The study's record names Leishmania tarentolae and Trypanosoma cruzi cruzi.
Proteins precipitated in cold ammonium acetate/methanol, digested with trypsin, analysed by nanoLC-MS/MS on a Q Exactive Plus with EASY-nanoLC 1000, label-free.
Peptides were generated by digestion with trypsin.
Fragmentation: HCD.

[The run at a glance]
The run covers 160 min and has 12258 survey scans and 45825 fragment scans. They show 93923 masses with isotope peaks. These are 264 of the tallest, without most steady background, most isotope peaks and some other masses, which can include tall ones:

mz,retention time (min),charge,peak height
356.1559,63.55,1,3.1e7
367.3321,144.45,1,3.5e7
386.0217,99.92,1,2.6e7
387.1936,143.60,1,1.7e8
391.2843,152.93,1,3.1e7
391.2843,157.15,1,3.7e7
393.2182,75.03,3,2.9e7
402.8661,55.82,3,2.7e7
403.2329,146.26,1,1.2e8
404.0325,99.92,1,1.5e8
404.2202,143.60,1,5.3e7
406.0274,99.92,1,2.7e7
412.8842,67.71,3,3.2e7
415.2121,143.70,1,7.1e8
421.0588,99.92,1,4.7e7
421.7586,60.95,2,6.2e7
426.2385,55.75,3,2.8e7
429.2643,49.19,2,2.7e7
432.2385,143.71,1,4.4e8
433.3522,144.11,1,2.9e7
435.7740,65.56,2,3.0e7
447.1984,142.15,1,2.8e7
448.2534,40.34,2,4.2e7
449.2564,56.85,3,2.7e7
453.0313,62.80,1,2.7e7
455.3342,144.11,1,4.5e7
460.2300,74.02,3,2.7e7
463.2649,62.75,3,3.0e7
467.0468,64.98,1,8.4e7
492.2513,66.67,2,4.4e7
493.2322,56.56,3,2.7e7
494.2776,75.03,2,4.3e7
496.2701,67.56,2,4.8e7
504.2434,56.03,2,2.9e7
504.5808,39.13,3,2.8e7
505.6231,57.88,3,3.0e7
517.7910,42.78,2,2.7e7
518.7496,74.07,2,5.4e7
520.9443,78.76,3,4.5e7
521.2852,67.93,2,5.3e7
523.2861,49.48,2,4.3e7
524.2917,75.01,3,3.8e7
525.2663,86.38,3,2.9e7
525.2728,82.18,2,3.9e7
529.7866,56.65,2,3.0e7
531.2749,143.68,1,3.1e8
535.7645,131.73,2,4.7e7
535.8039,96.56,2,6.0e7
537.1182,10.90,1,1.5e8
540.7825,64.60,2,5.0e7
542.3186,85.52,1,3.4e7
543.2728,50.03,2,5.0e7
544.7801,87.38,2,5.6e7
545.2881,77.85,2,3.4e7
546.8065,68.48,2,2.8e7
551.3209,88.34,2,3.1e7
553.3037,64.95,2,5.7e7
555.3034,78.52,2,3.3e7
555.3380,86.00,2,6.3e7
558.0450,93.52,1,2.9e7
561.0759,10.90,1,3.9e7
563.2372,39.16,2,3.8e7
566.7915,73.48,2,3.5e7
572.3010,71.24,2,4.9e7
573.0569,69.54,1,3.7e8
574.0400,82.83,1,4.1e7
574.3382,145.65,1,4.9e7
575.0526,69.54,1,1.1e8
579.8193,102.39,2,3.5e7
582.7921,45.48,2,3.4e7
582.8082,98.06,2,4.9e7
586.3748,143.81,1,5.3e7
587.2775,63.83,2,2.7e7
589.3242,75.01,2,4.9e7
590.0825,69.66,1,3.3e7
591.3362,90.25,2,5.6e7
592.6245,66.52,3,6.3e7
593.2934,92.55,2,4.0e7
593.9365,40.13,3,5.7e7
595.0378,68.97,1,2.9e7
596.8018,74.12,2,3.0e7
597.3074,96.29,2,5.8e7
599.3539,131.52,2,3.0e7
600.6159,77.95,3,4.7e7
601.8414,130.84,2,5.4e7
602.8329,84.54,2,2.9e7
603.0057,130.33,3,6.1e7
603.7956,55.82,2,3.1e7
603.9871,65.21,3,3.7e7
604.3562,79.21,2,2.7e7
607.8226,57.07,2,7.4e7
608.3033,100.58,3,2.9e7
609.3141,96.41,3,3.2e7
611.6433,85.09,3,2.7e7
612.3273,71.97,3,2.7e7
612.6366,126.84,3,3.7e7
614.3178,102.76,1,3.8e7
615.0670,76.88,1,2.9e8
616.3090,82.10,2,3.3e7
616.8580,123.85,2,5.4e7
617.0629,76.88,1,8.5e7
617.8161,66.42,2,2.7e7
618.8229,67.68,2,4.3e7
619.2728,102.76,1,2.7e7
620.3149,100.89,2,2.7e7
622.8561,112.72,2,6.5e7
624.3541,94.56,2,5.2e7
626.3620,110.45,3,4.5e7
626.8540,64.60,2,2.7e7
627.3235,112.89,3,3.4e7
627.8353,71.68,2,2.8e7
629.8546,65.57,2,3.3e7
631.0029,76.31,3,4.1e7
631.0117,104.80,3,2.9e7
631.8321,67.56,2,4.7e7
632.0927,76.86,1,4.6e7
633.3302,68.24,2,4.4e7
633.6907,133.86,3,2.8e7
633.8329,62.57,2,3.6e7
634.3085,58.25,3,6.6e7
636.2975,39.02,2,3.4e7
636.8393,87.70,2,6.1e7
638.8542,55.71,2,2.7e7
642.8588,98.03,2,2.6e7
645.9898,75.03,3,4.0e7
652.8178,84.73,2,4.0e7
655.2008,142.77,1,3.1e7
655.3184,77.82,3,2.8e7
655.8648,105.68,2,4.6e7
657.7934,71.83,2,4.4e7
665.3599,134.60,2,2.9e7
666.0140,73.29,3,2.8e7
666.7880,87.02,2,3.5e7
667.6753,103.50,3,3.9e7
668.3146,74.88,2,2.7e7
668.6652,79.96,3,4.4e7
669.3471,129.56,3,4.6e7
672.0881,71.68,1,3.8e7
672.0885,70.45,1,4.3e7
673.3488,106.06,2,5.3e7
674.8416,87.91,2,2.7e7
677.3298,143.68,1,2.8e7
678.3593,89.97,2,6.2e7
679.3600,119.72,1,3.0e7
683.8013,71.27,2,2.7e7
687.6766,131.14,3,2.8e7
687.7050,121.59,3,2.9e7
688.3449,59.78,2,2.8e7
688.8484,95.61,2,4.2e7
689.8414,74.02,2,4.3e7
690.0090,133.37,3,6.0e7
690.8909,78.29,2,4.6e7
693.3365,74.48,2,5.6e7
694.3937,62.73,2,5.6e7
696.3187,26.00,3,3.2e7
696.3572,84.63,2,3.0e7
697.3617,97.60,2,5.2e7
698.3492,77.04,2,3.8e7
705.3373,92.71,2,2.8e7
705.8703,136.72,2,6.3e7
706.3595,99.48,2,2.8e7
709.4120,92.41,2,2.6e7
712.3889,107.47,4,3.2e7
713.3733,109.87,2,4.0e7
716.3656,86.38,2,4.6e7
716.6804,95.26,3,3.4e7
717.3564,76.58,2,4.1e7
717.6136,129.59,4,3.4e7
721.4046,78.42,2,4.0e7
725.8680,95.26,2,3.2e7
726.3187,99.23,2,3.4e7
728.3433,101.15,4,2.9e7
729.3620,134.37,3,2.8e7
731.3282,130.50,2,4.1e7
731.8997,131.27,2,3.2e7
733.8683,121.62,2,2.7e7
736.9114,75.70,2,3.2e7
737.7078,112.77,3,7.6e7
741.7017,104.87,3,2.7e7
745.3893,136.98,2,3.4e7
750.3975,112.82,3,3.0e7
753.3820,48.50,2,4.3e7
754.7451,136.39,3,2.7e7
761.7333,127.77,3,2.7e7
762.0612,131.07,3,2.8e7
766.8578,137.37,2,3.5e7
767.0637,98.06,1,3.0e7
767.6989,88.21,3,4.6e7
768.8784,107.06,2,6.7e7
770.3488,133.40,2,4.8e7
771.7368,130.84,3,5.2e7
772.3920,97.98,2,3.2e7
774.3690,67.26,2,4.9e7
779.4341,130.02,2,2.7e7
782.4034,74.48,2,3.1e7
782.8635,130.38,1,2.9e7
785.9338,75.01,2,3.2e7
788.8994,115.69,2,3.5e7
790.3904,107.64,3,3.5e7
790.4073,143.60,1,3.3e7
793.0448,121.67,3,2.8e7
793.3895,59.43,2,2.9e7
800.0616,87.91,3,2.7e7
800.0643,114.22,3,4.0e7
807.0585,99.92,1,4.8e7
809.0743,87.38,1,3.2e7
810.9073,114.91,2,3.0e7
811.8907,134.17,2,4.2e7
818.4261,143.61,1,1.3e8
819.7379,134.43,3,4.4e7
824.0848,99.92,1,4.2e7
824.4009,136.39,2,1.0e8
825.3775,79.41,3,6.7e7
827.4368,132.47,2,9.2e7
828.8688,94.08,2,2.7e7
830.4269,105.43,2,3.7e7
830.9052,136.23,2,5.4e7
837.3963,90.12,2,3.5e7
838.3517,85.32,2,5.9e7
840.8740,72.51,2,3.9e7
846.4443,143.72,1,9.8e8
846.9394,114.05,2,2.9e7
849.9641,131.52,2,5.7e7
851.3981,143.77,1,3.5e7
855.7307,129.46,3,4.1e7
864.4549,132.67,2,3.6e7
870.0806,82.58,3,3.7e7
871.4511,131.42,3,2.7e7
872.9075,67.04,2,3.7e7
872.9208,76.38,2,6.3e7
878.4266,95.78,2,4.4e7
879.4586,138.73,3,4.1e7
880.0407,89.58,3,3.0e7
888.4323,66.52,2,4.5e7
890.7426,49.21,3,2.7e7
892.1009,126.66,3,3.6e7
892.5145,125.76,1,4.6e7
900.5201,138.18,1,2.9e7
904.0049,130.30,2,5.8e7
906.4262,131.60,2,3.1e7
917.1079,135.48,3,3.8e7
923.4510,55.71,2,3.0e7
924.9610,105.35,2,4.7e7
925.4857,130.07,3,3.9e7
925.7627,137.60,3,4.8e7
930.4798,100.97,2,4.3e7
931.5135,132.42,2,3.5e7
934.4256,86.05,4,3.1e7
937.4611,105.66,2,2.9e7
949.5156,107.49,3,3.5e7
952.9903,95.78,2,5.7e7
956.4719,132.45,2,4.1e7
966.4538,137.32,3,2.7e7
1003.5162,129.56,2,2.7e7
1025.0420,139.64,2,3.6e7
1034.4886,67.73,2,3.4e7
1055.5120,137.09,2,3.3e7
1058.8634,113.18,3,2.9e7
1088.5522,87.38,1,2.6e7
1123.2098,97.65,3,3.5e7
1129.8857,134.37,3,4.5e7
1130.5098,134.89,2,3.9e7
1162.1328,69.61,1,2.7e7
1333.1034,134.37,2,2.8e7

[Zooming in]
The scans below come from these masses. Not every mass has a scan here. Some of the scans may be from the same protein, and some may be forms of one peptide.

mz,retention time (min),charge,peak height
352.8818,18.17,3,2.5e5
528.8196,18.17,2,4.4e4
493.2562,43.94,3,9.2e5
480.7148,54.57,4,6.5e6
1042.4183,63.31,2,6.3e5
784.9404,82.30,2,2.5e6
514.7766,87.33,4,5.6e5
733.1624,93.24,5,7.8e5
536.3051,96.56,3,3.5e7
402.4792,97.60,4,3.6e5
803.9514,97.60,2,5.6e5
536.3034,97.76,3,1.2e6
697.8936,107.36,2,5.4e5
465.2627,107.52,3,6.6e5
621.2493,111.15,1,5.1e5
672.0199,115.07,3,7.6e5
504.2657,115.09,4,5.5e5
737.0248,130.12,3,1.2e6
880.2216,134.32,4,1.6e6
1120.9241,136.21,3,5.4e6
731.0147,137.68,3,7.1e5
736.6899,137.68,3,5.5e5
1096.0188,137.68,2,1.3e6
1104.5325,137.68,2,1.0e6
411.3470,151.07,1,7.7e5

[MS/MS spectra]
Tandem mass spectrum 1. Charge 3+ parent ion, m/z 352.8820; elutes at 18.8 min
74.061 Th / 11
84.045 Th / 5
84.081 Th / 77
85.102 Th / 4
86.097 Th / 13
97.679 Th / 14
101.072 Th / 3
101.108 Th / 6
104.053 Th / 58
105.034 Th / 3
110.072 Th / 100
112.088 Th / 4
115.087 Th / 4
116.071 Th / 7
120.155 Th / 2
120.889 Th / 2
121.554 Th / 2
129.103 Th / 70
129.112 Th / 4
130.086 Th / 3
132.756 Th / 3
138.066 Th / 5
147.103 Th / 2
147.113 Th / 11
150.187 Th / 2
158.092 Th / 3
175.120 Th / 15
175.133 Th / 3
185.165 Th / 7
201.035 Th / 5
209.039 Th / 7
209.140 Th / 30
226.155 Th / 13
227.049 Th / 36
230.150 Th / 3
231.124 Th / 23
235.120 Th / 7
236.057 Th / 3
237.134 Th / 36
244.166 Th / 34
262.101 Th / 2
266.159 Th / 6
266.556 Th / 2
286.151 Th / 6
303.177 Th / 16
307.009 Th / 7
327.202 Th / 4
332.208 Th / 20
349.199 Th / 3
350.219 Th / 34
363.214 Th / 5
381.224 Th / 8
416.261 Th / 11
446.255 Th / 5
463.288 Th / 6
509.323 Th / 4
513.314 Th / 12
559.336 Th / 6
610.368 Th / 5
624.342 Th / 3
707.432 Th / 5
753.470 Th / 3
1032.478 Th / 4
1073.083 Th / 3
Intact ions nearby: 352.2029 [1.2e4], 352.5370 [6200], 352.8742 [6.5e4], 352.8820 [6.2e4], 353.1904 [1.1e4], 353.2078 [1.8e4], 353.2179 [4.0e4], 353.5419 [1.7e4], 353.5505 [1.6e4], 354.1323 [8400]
Best match: HVIPTKHPK 0.99
Source protein: G domain-containing protein (LtaPh_3527800, A0A640KT56)
Peak labels: y1 2+ at 74.061; Imm-K-NH3 at 84.081; Imm-L/I at 86.097; Imm-K at 101.108; Imm-H at 110.072; y1-H2O at 129.103; y1-NH3 at 130.086; y1 at 147.113; a2 at 209.140; y2-H2O at 226.155; b2 at 237.134; y2 at 244.166; internal-PTK at 327.202; b3-H2O at 332.208; b3 at 350.219; y3-H2O at 363.214; y3 at 381.224; y4 at 509.323; y5 at 610.368; y6 at 707.432

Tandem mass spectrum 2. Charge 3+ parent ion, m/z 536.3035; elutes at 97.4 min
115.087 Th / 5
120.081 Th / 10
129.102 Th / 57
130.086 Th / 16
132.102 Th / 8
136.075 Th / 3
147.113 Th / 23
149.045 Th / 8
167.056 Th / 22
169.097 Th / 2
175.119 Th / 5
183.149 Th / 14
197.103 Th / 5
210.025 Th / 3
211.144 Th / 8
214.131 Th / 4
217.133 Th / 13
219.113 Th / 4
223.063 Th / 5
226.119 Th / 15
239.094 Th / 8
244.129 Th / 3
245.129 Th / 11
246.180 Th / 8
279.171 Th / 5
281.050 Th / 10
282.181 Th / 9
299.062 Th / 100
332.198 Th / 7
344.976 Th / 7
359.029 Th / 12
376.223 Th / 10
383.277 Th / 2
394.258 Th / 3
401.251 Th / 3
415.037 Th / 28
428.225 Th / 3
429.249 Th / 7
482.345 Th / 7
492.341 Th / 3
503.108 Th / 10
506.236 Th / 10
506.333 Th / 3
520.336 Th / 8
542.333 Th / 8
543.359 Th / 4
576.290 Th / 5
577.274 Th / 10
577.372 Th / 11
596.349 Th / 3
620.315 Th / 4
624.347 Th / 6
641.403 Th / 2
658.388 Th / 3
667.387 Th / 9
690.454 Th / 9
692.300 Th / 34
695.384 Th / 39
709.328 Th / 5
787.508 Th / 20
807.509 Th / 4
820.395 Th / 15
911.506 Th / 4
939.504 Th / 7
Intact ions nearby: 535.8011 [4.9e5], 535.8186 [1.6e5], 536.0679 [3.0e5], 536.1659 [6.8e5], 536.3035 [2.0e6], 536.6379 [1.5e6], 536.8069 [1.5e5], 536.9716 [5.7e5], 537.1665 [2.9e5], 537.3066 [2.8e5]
Best match: GRYEADKPLAFLVK 0.99
Source protein: G domain-containing protein (LtaPh_3527800, A0A640KT56)
Peak labels: Imm-F at 120.081; y1-H2O at 129.102; y1-NH3 at 130.086; Imm-Y at 136.075; y1 at 147.113; b2-NH3 at 197.103; b2 at 214.131; y2 at 246.180; internal-PLA at 282.181; internal-LAF at 332.198; y7 2+ at 394.258; internal-PLAF at 429.249; b4 at 506.236; y4 at 506.333; y10-H2O 2+ at 542.333; b5 at 577.274; y5 at 577.372; internal-PLAFLV at 641.403; y6 at 690.454; b6 at 692.300; y7 at 787.508; b7 at 820.395
Probable second peptide in the scan: AAERPVAPFL [z=2] - y1 at 132.102; y2 at 279.171; y3 at 376.223; b4 at 428.225; b6 at 624.347; b7 at 695.384; b9 at 939.504

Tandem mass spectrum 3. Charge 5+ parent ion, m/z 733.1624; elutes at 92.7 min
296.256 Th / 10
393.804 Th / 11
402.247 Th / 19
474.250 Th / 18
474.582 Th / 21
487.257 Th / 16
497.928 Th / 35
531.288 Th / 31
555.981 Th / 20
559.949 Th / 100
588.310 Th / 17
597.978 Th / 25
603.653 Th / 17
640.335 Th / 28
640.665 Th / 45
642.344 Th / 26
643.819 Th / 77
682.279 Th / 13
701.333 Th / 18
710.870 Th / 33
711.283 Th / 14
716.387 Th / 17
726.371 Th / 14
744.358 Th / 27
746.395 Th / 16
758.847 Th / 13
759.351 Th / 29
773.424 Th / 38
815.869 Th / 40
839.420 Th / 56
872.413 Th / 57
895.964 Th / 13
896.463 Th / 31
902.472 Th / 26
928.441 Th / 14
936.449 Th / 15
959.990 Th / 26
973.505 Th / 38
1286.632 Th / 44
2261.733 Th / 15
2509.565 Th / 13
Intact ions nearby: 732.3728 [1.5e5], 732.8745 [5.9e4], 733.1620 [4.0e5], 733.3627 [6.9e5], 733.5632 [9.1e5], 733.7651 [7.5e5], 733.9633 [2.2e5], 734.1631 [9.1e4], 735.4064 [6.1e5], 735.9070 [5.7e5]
Best match: unassigned

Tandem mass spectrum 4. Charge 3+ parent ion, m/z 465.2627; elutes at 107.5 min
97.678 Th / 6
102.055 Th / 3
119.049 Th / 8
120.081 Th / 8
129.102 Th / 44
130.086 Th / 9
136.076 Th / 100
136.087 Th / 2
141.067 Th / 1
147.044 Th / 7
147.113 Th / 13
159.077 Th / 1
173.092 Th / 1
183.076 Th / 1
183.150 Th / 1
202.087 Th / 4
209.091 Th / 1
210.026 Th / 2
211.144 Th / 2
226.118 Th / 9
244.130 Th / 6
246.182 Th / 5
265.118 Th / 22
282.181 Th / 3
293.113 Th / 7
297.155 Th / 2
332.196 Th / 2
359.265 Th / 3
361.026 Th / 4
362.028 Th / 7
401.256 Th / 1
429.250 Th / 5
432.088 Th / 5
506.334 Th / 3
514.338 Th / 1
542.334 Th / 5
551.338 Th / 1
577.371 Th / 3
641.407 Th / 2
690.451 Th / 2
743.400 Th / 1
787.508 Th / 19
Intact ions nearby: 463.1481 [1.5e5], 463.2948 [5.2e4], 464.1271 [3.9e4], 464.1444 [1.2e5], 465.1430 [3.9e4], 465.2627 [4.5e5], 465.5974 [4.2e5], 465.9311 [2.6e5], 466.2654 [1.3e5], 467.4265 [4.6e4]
Against scan 2, this peptide measures about 213.12 Da lighter. The peaks in common include scan 2's y1, y2, y4, y5, y6 and y7. Moved by the same mass: scan 2's b4 to 293.113 (b2 here).
Best match: YEADKPLAFLVK 0.99
Source protein: G domain-containing protein (LtaPh_3527800, A0A640KT56)
Peak labels: Imm-E at 102.055; Imm-F at 120.081; y1-H2O at 129.102; y1-NH3 at 130.086; Imm-Y at 136.076; y1 at 147.113; internal-PL-CO at 183.150; internal-PL at 211.144; internal-DK at 244.130; y2 at 246.182; a2 at 265.118; internal-PLA at 282.181; b2 at 293.113; internal-LAF at 332.196; y3 at 359.265; internal-PLAF at 429.250; y4 at 506.334; y10-H2O 2+ at 542.334; y10 2+ at 551.338; y5 at 577.371; internal-PLAFLV at 641.407; y6 at 690.451; y7 at 787.508

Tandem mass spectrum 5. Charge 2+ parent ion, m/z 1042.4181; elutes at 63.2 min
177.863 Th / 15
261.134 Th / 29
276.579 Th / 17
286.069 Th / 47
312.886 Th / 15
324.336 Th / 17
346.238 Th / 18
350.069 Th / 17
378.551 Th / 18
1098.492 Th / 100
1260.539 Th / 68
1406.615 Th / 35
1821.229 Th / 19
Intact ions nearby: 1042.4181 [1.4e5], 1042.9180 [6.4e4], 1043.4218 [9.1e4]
Best match: DGNFDESAVNC[Carbamidomethyl]C[Carbamidomethyl]VHNAM[Oxidation]K 0.55
Source protein: Mucin-associated surface protein (MASP) subgroup S104 (ECC02_010438, A0A7J6XSF5, Trypanosoma cruzi), if the peptide is right
Peak labels: y12 at 1406.615

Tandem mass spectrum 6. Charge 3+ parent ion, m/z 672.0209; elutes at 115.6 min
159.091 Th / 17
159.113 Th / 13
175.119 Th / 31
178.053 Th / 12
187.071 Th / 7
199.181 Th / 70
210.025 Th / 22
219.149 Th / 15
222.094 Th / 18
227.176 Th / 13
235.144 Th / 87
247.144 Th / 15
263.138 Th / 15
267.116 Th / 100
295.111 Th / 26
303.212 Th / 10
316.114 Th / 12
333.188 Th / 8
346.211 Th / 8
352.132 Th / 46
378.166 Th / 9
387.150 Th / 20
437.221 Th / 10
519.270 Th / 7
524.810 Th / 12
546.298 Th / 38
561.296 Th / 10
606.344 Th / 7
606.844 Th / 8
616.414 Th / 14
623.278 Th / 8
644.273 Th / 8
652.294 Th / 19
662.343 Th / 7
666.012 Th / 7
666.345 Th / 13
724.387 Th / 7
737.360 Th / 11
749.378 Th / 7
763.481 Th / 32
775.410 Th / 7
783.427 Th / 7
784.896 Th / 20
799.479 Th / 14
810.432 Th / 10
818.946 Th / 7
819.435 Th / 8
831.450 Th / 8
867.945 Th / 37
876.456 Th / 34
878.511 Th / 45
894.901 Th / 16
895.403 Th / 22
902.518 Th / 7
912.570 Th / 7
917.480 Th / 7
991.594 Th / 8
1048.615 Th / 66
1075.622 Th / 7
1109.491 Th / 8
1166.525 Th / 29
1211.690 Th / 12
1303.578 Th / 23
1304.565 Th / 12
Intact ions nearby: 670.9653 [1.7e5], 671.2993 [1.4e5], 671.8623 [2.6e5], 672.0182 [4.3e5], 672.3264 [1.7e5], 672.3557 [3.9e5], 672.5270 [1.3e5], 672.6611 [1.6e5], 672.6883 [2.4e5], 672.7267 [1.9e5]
Best match: YVDATSPWRNPLRWPR 0.90
Source protein: G domain-containing protein (LtaPh_3527800, A0A640KT56)
Peak labels: Imm-W at 159.091; y1 at 175.119; a2 at 235.144; b2 at 263.138; b3 at 378.166; y13 3+ at 546.298; parent-H2O 3+ at 666.012; parent-NH3 3+ at 666.345; y11-NH3 2+ at 724.387; y12 2+ at 783.427; y13-NH3 2+ at 810.432; y13 2+ at 818.946; y14-NH3 2+ at 867.945; y14 2+ at 876.456; y15-NH3 2+ at 917.480
Probable second peptide in the scan: LIDAEAVHGDEQAFWSAR [z=3] - b2 at 227.176; y3 at 333.188; y4 at 519.270; y10 at 1166.525; y11 at 1303.578

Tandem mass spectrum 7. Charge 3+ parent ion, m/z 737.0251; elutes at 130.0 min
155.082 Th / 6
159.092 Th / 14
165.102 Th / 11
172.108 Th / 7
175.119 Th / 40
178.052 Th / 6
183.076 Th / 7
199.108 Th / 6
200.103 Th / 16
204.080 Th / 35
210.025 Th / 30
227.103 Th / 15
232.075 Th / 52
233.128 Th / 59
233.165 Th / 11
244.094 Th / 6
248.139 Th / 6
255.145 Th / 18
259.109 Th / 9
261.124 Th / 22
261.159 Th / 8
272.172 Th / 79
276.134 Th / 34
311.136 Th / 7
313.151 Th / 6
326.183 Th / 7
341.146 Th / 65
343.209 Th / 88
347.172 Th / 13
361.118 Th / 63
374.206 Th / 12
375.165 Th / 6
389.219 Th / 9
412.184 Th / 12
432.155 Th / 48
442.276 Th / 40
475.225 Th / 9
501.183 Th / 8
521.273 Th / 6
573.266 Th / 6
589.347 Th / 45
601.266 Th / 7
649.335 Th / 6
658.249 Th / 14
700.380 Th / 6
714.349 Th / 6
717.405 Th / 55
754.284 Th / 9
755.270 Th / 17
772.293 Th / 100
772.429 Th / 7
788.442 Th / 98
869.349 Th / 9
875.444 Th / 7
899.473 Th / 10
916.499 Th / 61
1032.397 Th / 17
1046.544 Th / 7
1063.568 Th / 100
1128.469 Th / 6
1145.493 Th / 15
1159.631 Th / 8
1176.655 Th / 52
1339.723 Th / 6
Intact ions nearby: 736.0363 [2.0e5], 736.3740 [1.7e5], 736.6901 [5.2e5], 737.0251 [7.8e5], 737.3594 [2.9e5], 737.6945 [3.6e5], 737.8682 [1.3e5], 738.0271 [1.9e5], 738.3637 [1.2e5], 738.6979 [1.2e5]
Best match: C[Carbamidomethyl]AEAPENPYLFQAQFVAPR via the M+1 peak 0.99
Source protein: G domain-containing protein (LtaPh_3527800, A0A640KT56)
Peak labels: y3 2+ at 172.108; y1 at 175.119; internal-PE-CO at 199.108; internal-QA at 200.103; a2 at 204.080; internal-PE at 227.103; b2 at 232.075; internal-PY-CO at 233.128; internal-LF-CO at 233.165; internal-EN at 244.094; internal-FQ-CO at 248.139; y2-NH3 at 255.145; internal-PY at 261.124; internal-LF at 261.159; y2 at 272.172; internal-FQ at 276.134; y3-NH3 at 326.183; internal-PEN at 341.146; y3 at 343.209; internal-FQA at 347.172; b3 at 361.118; internal-PYL at 374.206; internal-NPY at 375.165; internal-LFQ at 389.219; internal-APEN at 412.184; b4 at 432.155; y4 at 442.276; internal-PYLF at 521.273; y5 at 589.347; internal-PENPY at 601.266; internal-PYLFQ at 649.335; b6 at 658.249; y6-NH3 at 700.380; internal-PENPYL at 714.349; y6 at 717.405; b7-H2O at 754.284; b7-NH3 at 755.270; b7 at 772.293; y7 at 788.442; b8 at 869.349; y8-NH3 at 899.473; y8 at 916.499; y9-NH3 at 1046.544; y9 at 1063.568; b10-NH3 at 1128.469; b10 at 1145.493; y10-NH3 at 1159.631; y10 at 1176.655; y11 at 1339.723

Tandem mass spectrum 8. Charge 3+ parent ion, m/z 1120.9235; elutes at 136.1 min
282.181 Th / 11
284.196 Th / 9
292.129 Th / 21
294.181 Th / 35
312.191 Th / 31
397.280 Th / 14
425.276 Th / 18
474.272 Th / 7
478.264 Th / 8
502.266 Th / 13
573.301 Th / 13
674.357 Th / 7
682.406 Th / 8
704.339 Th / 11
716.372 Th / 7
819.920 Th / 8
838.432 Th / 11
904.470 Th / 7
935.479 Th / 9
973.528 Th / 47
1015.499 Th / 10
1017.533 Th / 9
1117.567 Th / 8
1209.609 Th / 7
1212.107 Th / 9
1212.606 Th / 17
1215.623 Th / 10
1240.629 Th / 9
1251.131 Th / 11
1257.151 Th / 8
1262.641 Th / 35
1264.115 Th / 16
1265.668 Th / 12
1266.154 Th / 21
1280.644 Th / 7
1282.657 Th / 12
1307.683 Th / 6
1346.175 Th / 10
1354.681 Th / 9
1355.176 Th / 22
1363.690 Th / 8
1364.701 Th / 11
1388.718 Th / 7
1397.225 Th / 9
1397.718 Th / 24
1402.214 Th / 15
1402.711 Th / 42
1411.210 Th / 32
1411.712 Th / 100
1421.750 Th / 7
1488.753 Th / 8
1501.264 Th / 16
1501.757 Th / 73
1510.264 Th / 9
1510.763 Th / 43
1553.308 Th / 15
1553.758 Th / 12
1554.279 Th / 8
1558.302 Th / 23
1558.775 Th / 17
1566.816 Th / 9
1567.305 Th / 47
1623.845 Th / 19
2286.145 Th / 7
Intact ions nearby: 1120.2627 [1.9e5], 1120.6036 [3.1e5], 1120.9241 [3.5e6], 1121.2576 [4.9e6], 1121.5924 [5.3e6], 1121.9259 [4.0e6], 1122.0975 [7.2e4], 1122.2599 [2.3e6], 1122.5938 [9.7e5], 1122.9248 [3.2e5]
Best match: YGAPIAMLRPPDENLTSSATSLHTPSLPTLIP 0.90
Source protein: G domain-containing protein (LtaPh_3527800, A0A640KT56)
Peak labels: internal-API at 282.181; b3 at 292.129; internal-LPT-H2O at 294.181; internal-LPT at 312.191; y4-H2O at 425.276; a5 at 474.272; b9-H2O 2+ at 478.264; b5 at 502.266; b6 at 573.301; internal-PIAMLR at 682.406; b7 at 704.339; b15 2+ at 819.920; b9 at 973.528; b23 2+ at 1212.107; b23 2+ 13C at 1212.606; b24 2+ at 1262.641; b12 at 1282.657; b26-NH3 2+ at 1346.175; b26 2+ at 1354.681; b26 2+ 13C at 1355.176; b27-H2O 2+ at 1402.214; b27-NH3 2+ at 1402.711; b27 2+ at 1411.210; b13 at 1411.712; y27-NH3 2+ at 1421.750; b29-H2O 2+ at 1501.264; b29-NH3 2+ at 1501.757; b29 2+ at 1510.264; b30-NH3 2+ at 1558.302; b30 2+ at 1566.816; b22 at 2286.145

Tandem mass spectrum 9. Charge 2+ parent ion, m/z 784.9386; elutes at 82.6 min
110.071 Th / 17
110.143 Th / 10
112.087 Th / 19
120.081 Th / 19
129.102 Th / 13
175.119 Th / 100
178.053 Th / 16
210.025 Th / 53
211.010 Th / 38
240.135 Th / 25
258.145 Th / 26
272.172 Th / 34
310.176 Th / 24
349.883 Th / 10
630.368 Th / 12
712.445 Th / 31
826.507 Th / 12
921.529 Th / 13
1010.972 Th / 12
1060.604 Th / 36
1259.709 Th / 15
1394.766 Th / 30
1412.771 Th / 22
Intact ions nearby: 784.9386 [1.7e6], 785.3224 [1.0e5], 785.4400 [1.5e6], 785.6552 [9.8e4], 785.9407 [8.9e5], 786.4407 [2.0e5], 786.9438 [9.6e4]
Best match: no reliable match

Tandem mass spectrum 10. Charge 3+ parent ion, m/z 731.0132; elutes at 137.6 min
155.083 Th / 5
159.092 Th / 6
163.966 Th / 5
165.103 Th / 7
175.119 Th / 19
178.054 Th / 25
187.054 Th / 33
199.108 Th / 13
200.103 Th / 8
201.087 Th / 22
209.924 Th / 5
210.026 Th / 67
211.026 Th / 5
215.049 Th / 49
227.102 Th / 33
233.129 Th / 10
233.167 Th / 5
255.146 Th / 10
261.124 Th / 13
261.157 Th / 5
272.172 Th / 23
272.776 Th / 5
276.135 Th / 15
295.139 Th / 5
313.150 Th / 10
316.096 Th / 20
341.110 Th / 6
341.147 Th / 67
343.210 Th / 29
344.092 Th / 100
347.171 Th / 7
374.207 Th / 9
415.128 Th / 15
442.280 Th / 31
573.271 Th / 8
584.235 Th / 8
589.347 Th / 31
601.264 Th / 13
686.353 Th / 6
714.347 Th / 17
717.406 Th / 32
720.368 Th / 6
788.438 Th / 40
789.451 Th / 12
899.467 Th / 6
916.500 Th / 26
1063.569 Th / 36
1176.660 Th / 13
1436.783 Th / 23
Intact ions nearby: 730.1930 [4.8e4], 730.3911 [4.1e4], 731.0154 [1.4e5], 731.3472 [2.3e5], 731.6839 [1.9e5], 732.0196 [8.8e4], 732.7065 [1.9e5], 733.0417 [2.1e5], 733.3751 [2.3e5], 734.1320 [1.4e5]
Best match: C[Pyro-carbamidomethyl]AEAPENPYLFQAQFVAPR 0.75
Source protein: G domain-containing protein (LtaPh_3527800, A0A640KT56), if the peptide is right
Peak labels: y1 at 175.119; a2 at 187.054; internal-PE-CO at 199.108; internal-QA at 200.103; internal-AE at 201.087; b2 at 215.049; internal-PE at 227.102; internal-PY-CO at 233.129; y2-NH3 at 255.146; internal-PY at 261.124; y2 at 272.172; internal-FQ at 276.135; a3 at 316.096; internal-PEN at 341.147; y3 at 343.210; b3 at 344.092; internal-FQA at 347.171; internal-PYL at 374.207; b4 at 415.128; y4 at 442.280; y5 at 589.347; internal-PENPY at 601.264; internal-PENPYL at 714.347; y6 at 717.406; internal-PYLFQA at 720.368; y7 at 788.438; y8-NH3 at 899.467; y8 at 916.500; y9 at 1063.569; y10 at 1176.660; y12 at 1436.783

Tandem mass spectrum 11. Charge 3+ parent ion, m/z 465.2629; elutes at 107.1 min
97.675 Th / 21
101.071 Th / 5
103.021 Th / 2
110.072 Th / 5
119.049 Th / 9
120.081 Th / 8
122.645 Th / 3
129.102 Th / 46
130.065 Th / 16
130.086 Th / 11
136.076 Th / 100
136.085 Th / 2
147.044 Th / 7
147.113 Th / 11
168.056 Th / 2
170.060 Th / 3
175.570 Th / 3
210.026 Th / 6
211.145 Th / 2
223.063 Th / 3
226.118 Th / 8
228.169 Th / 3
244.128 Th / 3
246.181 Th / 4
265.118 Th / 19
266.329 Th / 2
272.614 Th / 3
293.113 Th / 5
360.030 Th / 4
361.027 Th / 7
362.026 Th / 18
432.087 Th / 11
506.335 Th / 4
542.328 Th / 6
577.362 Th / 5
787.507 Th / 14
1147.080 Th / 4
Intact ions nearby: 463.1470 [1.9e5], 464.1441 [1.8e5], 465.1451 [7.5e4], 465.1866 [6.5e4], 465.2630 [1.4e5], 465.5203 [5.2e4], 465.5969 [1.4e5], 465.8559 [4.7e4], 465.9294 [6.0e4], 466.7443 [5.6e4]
Same precursor as scan 4 and at about the same time. The peaks in common include that scan's b2, y1, y2, y4 and y7.
Best match: YEADKPLAFLVK 0.99
Source protein: G domain-containing protein (LtaPh_3527800, A0A640KT56)
Peak labels: Imm-F at 120.081; y1-H2O at 129.102; y1-NH3 at 130.086; Imm-Y at 136.076; y1 at 147.113; internal-PL at 211.145; y2-H2O at 228.169; internal-DK at 244.128; y2 at 246.181; a2 at 265.118; b2 at 293.113; y4 at 506.335; y10-H2O 2+ at 542.328; y7 at 787.507

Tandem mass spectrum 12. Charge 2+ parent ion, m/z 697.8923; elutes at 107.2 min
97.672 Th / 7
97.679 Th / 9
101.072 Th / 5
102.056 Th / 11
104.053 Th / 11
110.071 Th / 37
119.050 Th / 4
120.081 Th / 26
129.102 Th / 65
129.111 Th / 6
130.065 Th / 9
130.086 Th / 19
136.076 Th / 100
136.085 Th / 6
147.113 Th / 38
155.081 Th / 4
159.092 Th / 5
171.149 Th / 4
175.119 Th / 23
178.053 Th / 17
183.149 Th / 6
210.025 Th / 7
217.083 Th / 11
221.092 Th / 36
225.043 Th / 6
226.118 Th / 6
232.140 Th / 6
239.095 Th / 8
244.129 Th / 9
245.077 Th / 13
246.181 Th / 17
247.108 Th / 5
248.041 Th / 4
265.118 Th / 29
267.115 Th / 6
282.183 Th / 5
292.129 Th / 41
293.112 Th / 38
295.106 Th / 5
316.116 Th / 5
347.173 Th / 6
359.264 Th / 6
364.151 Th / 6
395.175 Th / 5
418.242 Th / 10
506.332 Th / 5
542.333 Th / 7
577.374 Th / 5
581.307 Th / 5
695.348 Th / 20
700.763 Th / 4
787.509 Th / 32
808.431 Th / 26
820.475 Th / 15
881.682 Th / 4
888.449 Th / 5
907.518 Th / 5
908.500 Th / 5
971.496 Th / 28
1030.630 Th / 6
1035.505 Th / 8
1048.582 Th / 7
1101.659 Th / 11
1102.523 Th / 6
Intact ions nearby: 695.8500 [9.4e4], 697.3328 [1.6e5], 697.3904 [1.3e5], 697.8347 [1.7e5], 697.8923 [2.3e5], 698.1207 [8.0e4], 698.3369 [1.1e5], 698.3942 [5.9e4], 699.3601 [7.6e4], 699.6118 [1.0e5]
Best match: YEADKPLAFLVK via the M+1 peak 0.99
Source protein: G domain-containing protein (LtaPh_3527800, A0A640KT56)
Peak labels: Imm-E at 102.056; Imm-F at 120.081; y1-H2O at 129.102; y1-NH3 at 130.086; Imm-Y at 136.076; y1 at 147.113; y2 at 246.181; a2 at 265.118; internal-PLA at 282.183; b2 at 293.112; internal-EAD at 316.116; y3 at 359.264; b3 at 364.151; y4 at 506.332; y10-H2O 2+ at 542.333; y5 at 577.374; y7 at 787.509; b8 at 888.449; y9 at 1030.630; b9 at 1035.505; y10 at 1101.659

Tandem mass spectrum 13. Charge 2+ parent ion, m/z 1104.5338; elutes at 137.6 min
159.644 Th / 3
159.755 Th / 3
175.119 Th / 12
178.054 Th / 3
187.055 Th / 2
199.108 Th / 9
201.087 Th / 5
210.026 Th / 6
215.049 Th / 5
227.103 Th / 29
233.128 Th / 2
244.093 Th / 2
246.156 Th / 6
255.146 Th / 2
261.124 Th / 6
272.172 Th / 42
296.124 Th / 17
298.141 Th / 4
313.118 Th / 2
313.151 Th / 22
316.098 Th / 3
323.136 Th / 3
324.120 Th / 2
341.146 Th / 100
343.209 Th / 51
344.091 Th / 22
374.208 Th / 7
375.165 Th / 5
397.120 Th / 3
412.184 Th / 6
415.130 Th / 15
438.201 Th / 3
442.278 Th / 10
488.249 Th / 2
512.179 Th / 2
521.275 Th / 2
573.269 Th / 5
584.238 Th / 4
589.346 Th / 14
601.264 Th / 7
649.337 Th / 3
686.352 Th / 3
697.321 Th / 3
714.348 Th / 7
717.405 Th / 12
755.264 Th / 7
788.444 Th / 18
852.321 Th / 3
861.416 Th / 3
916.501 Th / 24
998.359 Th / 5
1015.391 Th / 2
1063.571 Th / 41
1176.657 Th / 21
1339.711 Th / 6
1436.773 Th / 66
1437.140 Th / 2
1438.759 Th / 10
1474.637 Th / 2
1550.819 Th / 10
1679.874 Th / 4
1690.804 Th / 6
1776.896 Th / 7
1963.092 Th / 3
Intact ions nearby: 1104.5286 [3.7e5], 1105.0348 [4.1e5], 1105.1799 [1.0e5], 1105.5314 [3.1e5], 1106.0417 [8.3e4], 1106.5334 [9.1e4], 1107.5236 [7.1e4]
Best match: C[Carbamidomethyl]AEAPENPYLFQAQFVAPR 0.99
Source protein: G domain-containing protein (LtaPh_3527800, A0A640KT56)
Peak labels: y1 at 175.119; internal-PE-CO at 199.108; internal-AE at 201.087; internal-PE at 227.103; internal-PY-CO at 233.128; internal-EN at 244.093; y2-NH3 at 255.146; internal-PY at 261.124; y2 at 272.172; internal-EAP at 298.141; internal-PEN-H2O at 323.136; internal-PEN at 341.146; y3 at 343.209; internal-PYL at 374.208; internal-NPY at 375.165; internal-APEN at 412.184; internal-PENP at 438.201; y4 at 442.278; internal-NPYL at 488.249; internal-PYLF at 521.275; y5 at 589.346; internal-PENPY at 601.264; internal-PYLFQ at 649.337; internal-PENPYL at 714.348; y6 at 717.405; b7-NH3 at 755.264; y7 at 788.444; b8-NH3 at 852.321; y8 at 916.501; b9-NH3 at 1015.391; y9 at 1063.571; y10 at 1176.657; y11 at 1339.711; y12 at 1436.773; b13-NH3 at 1474.637; y13 at 1550.819; y15 at 1776.896

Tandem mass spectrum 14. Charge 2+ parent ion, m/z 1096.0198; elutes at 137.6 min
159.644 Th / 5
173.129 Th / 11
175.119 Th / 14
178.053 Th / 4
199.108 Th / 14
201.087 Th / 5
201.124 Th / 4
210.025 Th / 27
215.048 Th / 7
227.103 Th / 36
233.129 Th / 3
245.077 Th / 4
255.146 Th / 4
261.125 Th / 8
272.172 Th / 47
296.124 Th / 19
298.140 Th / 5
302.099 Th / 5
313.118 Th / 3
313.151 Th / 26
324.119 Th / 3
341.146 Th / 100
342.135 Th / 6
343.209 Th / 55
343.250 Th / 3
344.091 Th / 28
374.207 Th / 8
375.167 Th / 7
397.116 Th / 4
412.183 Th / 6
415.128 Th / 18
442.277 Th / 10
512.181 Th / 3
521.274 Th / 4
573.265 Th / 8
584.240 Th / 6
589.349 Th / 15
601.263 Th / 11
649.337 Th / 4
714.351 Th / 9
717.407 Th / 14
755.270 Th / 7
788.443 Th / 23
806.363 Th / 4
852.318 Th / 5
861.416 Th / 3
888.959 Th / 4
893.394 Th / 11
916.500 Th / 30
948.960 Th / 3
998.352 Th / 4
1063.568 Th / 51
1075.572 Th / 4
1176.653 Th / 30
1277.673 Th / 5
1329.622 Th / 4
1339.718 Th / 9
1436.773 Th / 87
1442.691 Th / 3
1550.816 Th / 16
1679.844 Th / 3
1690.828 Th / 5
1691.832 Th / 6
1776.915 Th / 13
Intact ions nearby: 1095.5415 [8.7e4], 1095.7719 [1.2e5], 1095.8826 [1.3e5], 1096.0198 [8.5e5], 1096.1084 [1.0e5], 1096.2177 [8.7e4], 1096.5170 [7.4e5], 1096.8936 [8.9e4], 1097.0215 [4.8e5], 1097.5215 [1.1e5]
Relative to scan 13, the neutral mass is about 17.03 Da lighter. Shared peaks include that scan's y7, y8, y9, y10, y11, y12, y13 and y15.
Best match: C[Pyro-carbamidomethyl]AEAPENPYLFQAQFVAPR 0.75
Source protein: G domain-containing protein (LtaPh_3527800, A0A640KT56), if the peptide is right
Peak labels: y1 at 175.119; internal-PE-CO at 199.108; internal-AE at 201.087; b2 at 215.048; internal-PE at 227.103; internal-PY-CO at 233.129; y2-NH3 at 255.146; internal-PY at 261.125; y2 at 272.172; internal-EAP at 298.140; internal-PEN at 341.146; y3 at 343.209; b3 at 344.091; internal-PYL at 374.207; internal-NPY at 375.167; b4-H2O at 397.116; internal-APEN at 412.183; b4 at 415.128; y4 at 442.277; b5 at 512.181; internal-PYLF at 521.274; y5 at 589.349; internal-PENPY at 601.263; internal-PYLFQ at 649.337; internal-PENPYL at 714.351; y6 at 717.407; b7 at 755.270; y7 at 788.443; b8 at 852.318; y15 2+ at 888.959; y8 at 916.500; b9-NH3 at 998.352; y9 at 1063.568; y10 at 1176.653; y11 at 1339.718; y12 at 1436.773; y13 at 1550.816; y14 at 1679.844; y15 at 1776.915

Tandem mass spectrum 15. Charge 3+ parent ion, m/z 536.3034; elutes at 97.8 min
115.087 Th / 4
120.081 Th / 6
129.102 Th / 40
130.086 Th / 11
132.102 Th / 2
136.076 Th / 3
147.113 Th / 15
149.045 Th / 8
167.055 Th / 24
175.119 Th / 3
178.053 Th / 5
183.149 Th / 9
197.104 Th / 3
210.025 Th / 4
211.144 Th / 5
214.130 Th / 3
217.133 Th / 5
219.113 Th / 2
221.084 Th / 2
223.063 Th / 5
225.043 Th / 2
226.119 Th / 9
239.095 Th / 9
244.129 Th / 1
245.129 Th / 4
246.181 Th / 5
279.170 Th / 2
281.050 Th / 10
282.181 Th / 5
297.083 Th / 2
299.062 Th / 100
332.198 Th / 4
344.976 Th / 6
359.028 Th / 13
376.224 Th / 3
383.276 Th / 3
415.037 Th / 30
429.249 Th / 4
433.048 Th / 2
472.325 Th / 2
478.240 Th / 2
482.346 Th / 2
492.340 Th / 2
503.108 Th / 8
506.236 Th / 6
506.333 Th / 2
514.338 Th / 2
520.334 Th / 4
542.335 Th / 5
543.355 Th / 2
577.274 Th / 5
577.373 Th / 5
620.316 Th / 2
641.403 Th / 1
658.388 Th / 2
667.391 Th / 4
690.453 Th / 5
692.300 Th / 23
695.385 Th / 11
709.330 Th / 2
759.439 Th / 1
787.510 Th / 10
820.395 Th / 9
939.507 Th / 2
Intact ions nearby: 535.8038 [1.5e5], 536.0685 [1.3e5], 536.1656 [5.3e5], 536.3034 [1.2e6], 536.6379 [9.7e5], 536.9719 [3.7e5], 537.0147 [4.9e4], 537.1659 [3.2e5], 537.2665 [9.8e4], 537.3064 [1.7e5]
The same precursor as scan 2 and at about the same time. Shared peaks include scan 2's b6, b7, y1, y2, y4, y5, y6 and y7.
Best match: GRYEADKPLAFLVK 0.99
Source protein: G domain-containing protein (LtaPh_3527800, A0A640KT56)
Peak labels: Imm-F at 120.081; y1-H2O at 129.102; y1-NH3 at 130.086; Imm-Y at 136.076; y1 at 147.113; b2-NH3 at 197.104; b2 at 214.130; y2 at 246.181; internal-PLA at 282.181; internal-LAF at 332.198; internal-PLAF at 429.249; a4 at 478.240; b4 at 506.236; y4 at 506.333; y10-H2O 2+ at 542.335; b5 at 577.274; y5 at 577.373; internal-PLAFLV at 641.403; y6 at 690.453; b6 at 692.300; y7 at 787.510; b7 at 820.395

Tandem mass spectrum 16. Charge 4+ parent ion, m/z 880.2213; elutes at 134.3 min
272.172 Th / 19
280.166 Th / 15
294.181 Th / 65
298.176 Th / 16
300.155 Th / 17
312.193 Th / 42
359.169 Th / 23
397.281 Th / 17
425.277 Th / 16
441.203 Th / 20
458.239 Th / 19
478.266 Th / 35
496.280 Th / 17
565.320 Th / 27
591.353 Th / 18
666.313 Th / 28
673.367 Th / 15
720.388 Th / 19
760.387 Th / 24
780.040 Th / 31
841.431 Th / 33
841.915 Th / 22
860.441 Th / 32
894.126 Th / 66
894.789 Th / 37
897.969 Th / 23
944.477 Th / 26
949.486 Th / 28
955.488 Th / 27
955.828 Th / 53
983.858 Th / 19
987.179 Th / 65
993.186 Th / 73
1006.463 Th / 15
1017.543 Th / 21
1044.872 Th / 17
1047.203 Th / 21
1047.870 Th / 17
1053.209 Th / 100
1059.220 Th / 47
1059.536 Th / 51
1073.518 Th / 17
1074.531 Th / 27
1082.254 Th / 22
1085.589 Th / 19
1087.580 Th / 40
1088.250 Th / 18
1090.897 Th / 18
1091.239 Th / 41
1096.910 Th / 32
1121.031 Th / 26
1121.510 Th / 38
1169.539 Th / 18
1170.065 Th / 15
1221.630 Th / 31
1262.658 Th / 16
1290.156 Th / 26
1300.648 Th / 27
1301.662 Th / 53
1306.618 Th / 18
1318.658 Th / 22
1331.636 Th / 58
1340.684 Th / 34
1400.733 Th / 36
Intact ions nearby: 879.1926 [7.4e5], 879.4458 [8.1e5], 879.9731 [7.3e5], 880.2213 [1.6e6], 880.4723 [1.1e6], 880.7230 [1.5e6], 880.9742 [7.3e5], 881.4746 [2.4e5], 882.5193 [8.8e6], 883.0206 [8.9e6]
Best match: RYGAPIAMLRPPDENLTSSATSLHTPSLPTLIP via the M+1 peak 0.60
Source protein: G domain-containing protein (LtaPh_3527800, A0A640KT56), if the peptide is right
Peak labels: internal-PSL-H2O at 280.166; internal-LPT-H2O at 294.181; internal-PSL at 298.176; internal-LPT at 312.193; y4-H2O at 425.277; b9-H2O 2+ at 478.266; internal-PSLPT at 496.280; b10 2+ at 565.320; internal-PPDENL at 666.313; b15 2+ at 841.431; b8 at 860.441; b25 3+ at 894.126; b16 2+ at 897.969; b27 3+ at 955.488; b27 3+ 13C at 955.828; b28 3+ at 993.186; b30 3+ at 1059.220; b31 3+ at 1096.910; b23 2+ at 1221.630; b24 2+ at 1290.156; b25 2+ at 1340.684

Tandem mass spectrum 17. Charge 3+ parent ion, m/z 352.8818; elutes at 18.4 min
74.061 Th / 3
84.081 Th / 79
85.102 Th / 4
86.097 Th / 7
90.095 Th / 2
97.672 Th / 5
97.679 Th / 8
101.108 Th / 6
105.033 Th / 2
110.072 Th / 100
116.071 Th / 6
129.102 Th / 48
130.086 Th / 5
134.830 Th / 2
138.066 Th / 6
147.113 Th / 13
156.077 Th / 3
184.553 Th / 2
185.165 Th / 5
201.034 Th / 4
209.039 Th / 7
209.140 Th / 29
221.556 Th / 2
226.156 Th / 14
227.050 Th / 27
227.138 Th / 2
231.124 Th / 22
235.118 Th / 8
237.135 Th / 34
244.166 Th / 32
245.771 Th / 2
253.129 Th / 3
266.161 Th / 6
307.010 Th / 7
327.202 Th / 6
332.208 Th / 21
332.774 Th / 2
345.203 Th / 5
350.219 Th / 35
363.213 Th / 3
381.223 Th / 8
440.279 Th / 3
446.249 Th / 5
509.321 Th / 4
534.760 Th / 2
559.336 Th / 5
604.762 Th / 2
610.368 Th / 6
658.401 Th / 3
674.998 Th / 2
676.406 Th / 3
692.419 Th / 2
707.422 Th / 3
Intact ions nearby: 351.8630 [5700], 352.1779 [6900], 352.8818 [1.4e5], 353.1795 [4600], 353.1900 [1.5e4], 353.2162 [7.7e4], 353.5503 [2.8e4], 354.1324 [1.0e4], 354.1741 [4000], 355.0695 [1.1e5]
The same precursor as scan 1 and at about the same time. Recurring here: that scan's b3, y1, y1 2+, y2, y3, y4, y5 and y6.
Best match: HVIPTKHPK 0.99
Source protein: G domain-containing protein (LtaPh_3527800, A0A640KT56)
Peak labels: y1 2+ at 74.061; Imm-K-NH3 at 84.081; Imm-L/I at 86.097; Imm-K at 101.108; Imm-H at 110.072; y1-H2O at 129.102; y1-NH3 at 130.086; y1 at 147.113; a2 at 209.140; y2-H2O at 226.156; y2-NH3 at 227.138; internal-HP at 235.118; b2 at 237.135; y2 at 244.166; internal-KH at 266.161; internal-PTK at 327.202; b3-H2O at 332.208; b3 at 350.219; y3-H2O at 363.213; y3 at 381.223; y4 at 509.321; y5 at 610.368; b6-H2O at 658.401; y6 at 707.422

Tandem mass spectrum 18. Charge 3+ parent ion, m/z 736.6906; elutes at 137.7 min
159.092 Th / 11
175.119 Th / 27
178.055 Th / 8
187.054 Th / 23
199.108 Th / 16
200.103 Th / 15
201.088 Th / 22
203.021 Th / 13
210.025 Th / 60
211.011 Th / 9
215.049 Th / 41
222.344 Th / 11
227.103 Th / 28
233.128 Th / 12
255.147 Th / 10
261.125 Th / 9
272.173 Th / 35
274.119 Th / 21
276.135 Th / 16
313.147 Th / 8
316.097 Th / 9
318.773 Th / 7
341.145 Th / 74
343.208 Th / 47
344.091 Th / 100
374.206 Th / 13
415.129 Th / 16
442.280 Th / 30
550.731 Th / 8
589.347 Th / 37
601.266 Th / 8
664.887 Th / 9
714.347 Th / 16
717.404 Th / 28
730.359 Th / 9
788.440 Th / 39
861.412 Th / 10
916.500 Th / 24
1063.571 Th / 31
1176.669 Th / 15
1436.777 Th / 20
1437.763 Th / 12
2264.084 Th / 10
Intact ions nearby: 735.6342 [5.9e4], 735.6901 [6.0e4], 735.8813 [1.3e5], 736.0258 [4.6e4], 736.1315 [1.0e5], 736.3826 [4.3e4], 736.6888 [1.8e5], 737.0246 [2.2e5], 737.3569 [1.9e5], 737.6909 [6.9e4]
The same neutral mass as scan 13, in a different charge state and at about the same time. Shared peaks include that scan's y4, y5, y6, y7, y8, y9, y10 and y12.
Best match: C[Carbamidomethyl]AEAPENPYLFQAQFVAPR 0.99
Source protein: G domain-containing protein (LtaPh_3527800, A0A640KT56)
Peak labels: y1 at 175.119; y2-NH3 at 255.147; y2 at 272.173; internal-PEN at 341.145; y3 at 343.208; internal-PYL at 374.206; y4 at 442.280; y5 at 589.347; internal-PENPY at 601.266; internal-PENPYL at 714.347; y6 at 717.404; y7 at 788.440; y8 at 916.500; y9 at 1063.571; y10 at 1176.669; y12 at 1436.777

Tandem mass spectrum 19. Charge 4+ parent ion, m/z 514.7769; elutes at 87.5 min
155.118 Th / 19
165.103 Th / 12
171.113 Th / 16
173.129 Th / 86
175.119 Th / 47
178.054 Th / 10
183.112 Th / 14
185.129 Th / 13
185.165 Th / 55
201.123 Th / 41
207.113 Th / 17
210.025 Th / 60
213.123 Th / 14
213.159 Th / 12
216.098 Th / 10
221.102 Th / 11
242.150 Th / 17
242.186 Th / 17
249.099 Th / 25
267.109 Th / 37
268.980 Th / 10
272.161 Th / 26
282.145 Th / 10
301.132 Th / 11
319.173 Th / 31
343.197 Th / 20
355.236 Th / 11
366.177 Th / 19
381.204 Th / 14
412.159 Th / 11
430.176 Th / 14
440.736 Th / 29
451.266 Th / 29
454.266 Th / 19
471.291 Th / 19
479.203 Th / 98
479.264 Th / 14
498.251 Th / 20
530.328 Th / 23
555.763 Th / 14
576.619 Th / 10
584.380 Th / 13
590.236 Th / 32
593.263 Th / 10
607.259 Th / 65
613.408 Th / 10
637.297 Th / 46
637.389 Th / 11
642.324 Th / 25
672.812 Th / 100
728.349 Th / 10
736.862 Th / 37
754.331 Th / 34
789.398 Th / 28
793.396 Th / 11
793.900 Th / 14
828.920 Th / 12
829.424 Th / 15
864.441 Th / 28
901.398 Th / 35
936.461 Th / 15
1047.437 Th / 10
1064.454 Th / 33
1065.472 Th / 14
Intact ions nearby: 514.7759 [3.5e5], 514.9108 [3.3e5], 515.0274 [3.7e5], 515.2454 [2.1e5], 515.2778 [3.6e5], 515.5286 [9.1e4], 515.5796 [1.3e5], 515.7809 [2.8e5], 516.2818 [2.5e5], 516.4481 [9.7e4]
Best match: unassigned
Part of the spectrum fits: LVEHYFFQC[Carbamidomethyl]SRG [z=3] - b2 at 213.159; y3 at 319.173; y4 at 479.203; b4 at 479.264; y5 at 607.259; b5 at 642.324; y6 at 754.331; b6 at 789.398; y7 at 901.398; b7 at 936.461

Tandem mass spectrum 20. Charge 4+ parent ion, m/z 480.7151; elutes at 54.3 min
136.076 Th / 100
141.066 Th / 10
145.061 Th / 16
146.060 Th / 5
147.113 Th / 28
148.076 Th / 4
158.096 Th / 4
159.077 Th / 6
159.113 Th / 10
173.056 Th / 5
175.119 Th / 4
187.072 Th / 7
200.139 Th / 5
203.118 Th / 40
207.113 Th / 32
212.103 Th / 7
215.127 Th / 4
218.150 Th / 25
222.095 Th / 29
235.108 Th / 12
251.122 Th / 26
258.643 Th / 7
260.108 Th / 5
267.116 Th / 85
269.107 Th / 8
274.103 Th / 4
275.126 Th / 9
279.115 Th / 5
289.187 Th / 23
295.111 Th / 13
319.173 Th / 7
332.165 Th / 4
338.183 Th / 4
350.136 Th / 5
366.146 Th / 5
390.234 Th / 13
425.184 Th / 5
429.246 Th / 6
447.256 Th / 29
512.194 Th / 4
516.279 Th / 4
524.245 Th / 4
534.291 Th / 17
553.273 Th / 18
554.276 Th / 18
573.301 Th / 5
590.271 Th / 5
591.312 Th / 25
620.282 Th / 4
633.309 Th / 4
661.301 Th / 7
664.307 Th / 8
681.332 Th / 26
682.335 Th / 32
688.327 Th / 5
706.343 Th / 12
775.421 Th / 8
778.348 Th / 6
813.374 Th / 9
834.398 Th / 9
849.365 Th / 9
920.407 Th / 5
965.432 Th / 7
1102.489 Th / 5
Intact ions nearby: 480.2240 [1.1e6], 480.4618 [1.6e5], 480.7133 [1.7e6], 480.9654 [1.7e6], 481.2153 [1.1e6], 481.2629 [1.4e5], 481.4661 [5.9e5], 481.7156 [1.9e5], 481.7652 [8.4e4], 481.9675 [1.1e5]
Best match: no reliable match

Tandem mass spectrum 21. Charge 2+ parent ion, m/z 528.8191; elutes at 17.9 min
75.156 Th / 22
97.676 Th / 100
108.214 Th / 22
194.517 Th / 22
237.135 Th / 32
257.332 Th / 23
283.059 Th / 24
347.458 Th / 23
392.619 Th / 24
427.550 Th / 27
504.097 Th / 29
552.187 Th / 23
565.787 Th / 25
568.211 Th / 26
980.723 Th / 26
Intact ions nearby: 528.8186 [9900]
Best match: HVIPTKHPK 0.60
Source protein: G domain-containing protein (LtaPh_3527800, A0A640KT56), if the peptide is right
Peak labels: b2 at 237.135

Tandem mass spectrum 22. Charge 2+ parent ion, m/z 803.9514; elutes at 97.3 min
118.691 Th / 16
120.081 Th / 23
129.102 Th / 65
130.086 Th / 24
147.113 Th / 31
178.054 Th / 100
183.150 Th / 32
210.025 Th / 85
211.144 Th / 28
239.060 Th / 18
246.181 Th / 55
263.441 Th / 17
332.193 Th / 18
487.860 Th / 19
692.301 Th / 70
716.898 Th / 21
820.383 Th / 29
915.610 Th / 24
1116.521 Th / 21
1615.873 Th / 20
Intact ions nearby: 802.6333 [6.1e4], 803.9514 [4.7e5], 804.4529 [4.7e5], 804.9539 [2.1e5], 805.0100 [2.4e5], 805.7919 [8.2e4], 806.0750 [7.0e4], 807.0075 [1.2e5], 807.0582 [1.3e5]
Same neutral mass as scan 15, at another charge and at about the same time. The peaks in common include that scan's b6, y1 and y2.
Best match: GRYEADKPLAFLVK 0.90
Source protein: G domain-containing protein (LtaPh_3527800, A0A640KT56)
Peak labels: Imm-F at 120.081; y1-H2O at 129.102; y1-NH3 at 130.086; y1 at 147.113; y2 at 246.181; b6 at 692.301; y8 at 915.610

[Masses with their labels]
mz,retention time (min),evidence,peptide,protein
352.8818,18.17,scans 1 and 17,HVIPTKHPK,G domain-containing protein (A0A640KT56)
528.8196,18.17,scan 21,HVIPTKHPK (uncertain),"G domain-containing protein (A0A640KT56), if the peptide is right"
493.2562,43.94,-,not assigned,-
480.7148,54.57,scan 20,not assigned,-
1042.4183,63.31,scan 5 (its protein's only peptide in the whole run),DGNFDESAVNC[Carbamidomethyl]C[Carbamidomethyl]VHNAM[Oxidation]K (uncertain),"Mucin-associated surface protein (MASP) subgroup S104 (A0A7J6XSF5), if the peptide is right (rests on one peptide)"
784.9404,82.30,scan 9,not assigned,-
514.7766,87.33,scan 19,not assigned,-
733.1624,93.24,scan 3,not assigned,-
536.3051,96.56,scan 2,GRYEADKPLAFLVK,G domain-containing protein (A0A640KT56)
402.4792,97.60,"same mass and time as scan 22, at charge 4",GRYEADKPLAFLVK,G domain-containing protein (A0A640KT56)
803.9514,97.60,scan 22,GRYEADKPLAFLVK,G domain-containing protein (A0A640KT56)
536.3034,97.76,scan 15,GRYEADKPLAFLVK,G domain-containing protein (A0A640KT56)
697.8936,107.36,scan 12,YEADKPLAFLVK via the M+1 peak,G domain-containing protein (A0A640KT56)
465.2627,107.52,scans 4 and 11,YEADKPLAFLVK,G domain-containing protein (A0A640KT56)
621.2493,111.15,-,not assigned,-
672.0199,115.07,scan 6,YVDATSPWRNPLRWPR,G domain-containing protein (A0A640KT56)
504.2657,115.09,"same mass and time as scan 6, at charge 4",YVDATSPWRNPLRWPR,G domain-containing protein (A0A640KT56)
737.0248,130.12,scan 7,C[Carbamidomethyl]AEAPENPYLFQAQFVAPR via the M+1 peak,G domain-containing protein (A0A640KT56)
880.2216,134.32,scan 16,RYGAPIAMLRPPDENLTSSATSLHTPSLPTLIP via the M+1 peak (uncertain),"G domain-containing protein (A0A640KT56), if the peptide is right"
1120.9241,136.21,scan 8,YGAPIAMLRPPDENLTSSATSLHTPSLPTLIP,G domain-containing protein (A0A640KT56)
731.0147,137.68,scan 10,C[Pyro-carbamidomethyl]AEAPENPYLFQAQFVAPR (uncertain),"G domain-containing protein (A0A640KT56), if the peptide is right"
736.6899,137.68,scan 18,C[Carbamidomethyl]AEAPENPYLFQAQFVAPR,G domain-containing protein (A0A640KT56)
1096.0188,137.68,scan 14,C[Pyro-carbamidomethyl]AEAPENPYLFQAQFVAPR (uncertain),"G domain-containing protein (A0A640KT56), if the peptide is right"
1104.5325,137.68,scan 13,C[Carbamidomethyl]AEAPENPYLFQAQFVAPR,G domain-containing protein (A0A640KT56)
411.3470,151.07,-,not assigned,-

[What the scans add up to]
- Scans 1, 2, 4, 6, 7, 8, 11, 12, 13, 15, 17, 18 and 22: 6 peptides of G domain-containing protein (LtaPh_3527800, A0A640KT56). These scans cover residues 458-482, 488-506, 525-538 and 615-646 of its 646 residues. Scans 10, 14, 16 and 21 may belong here too.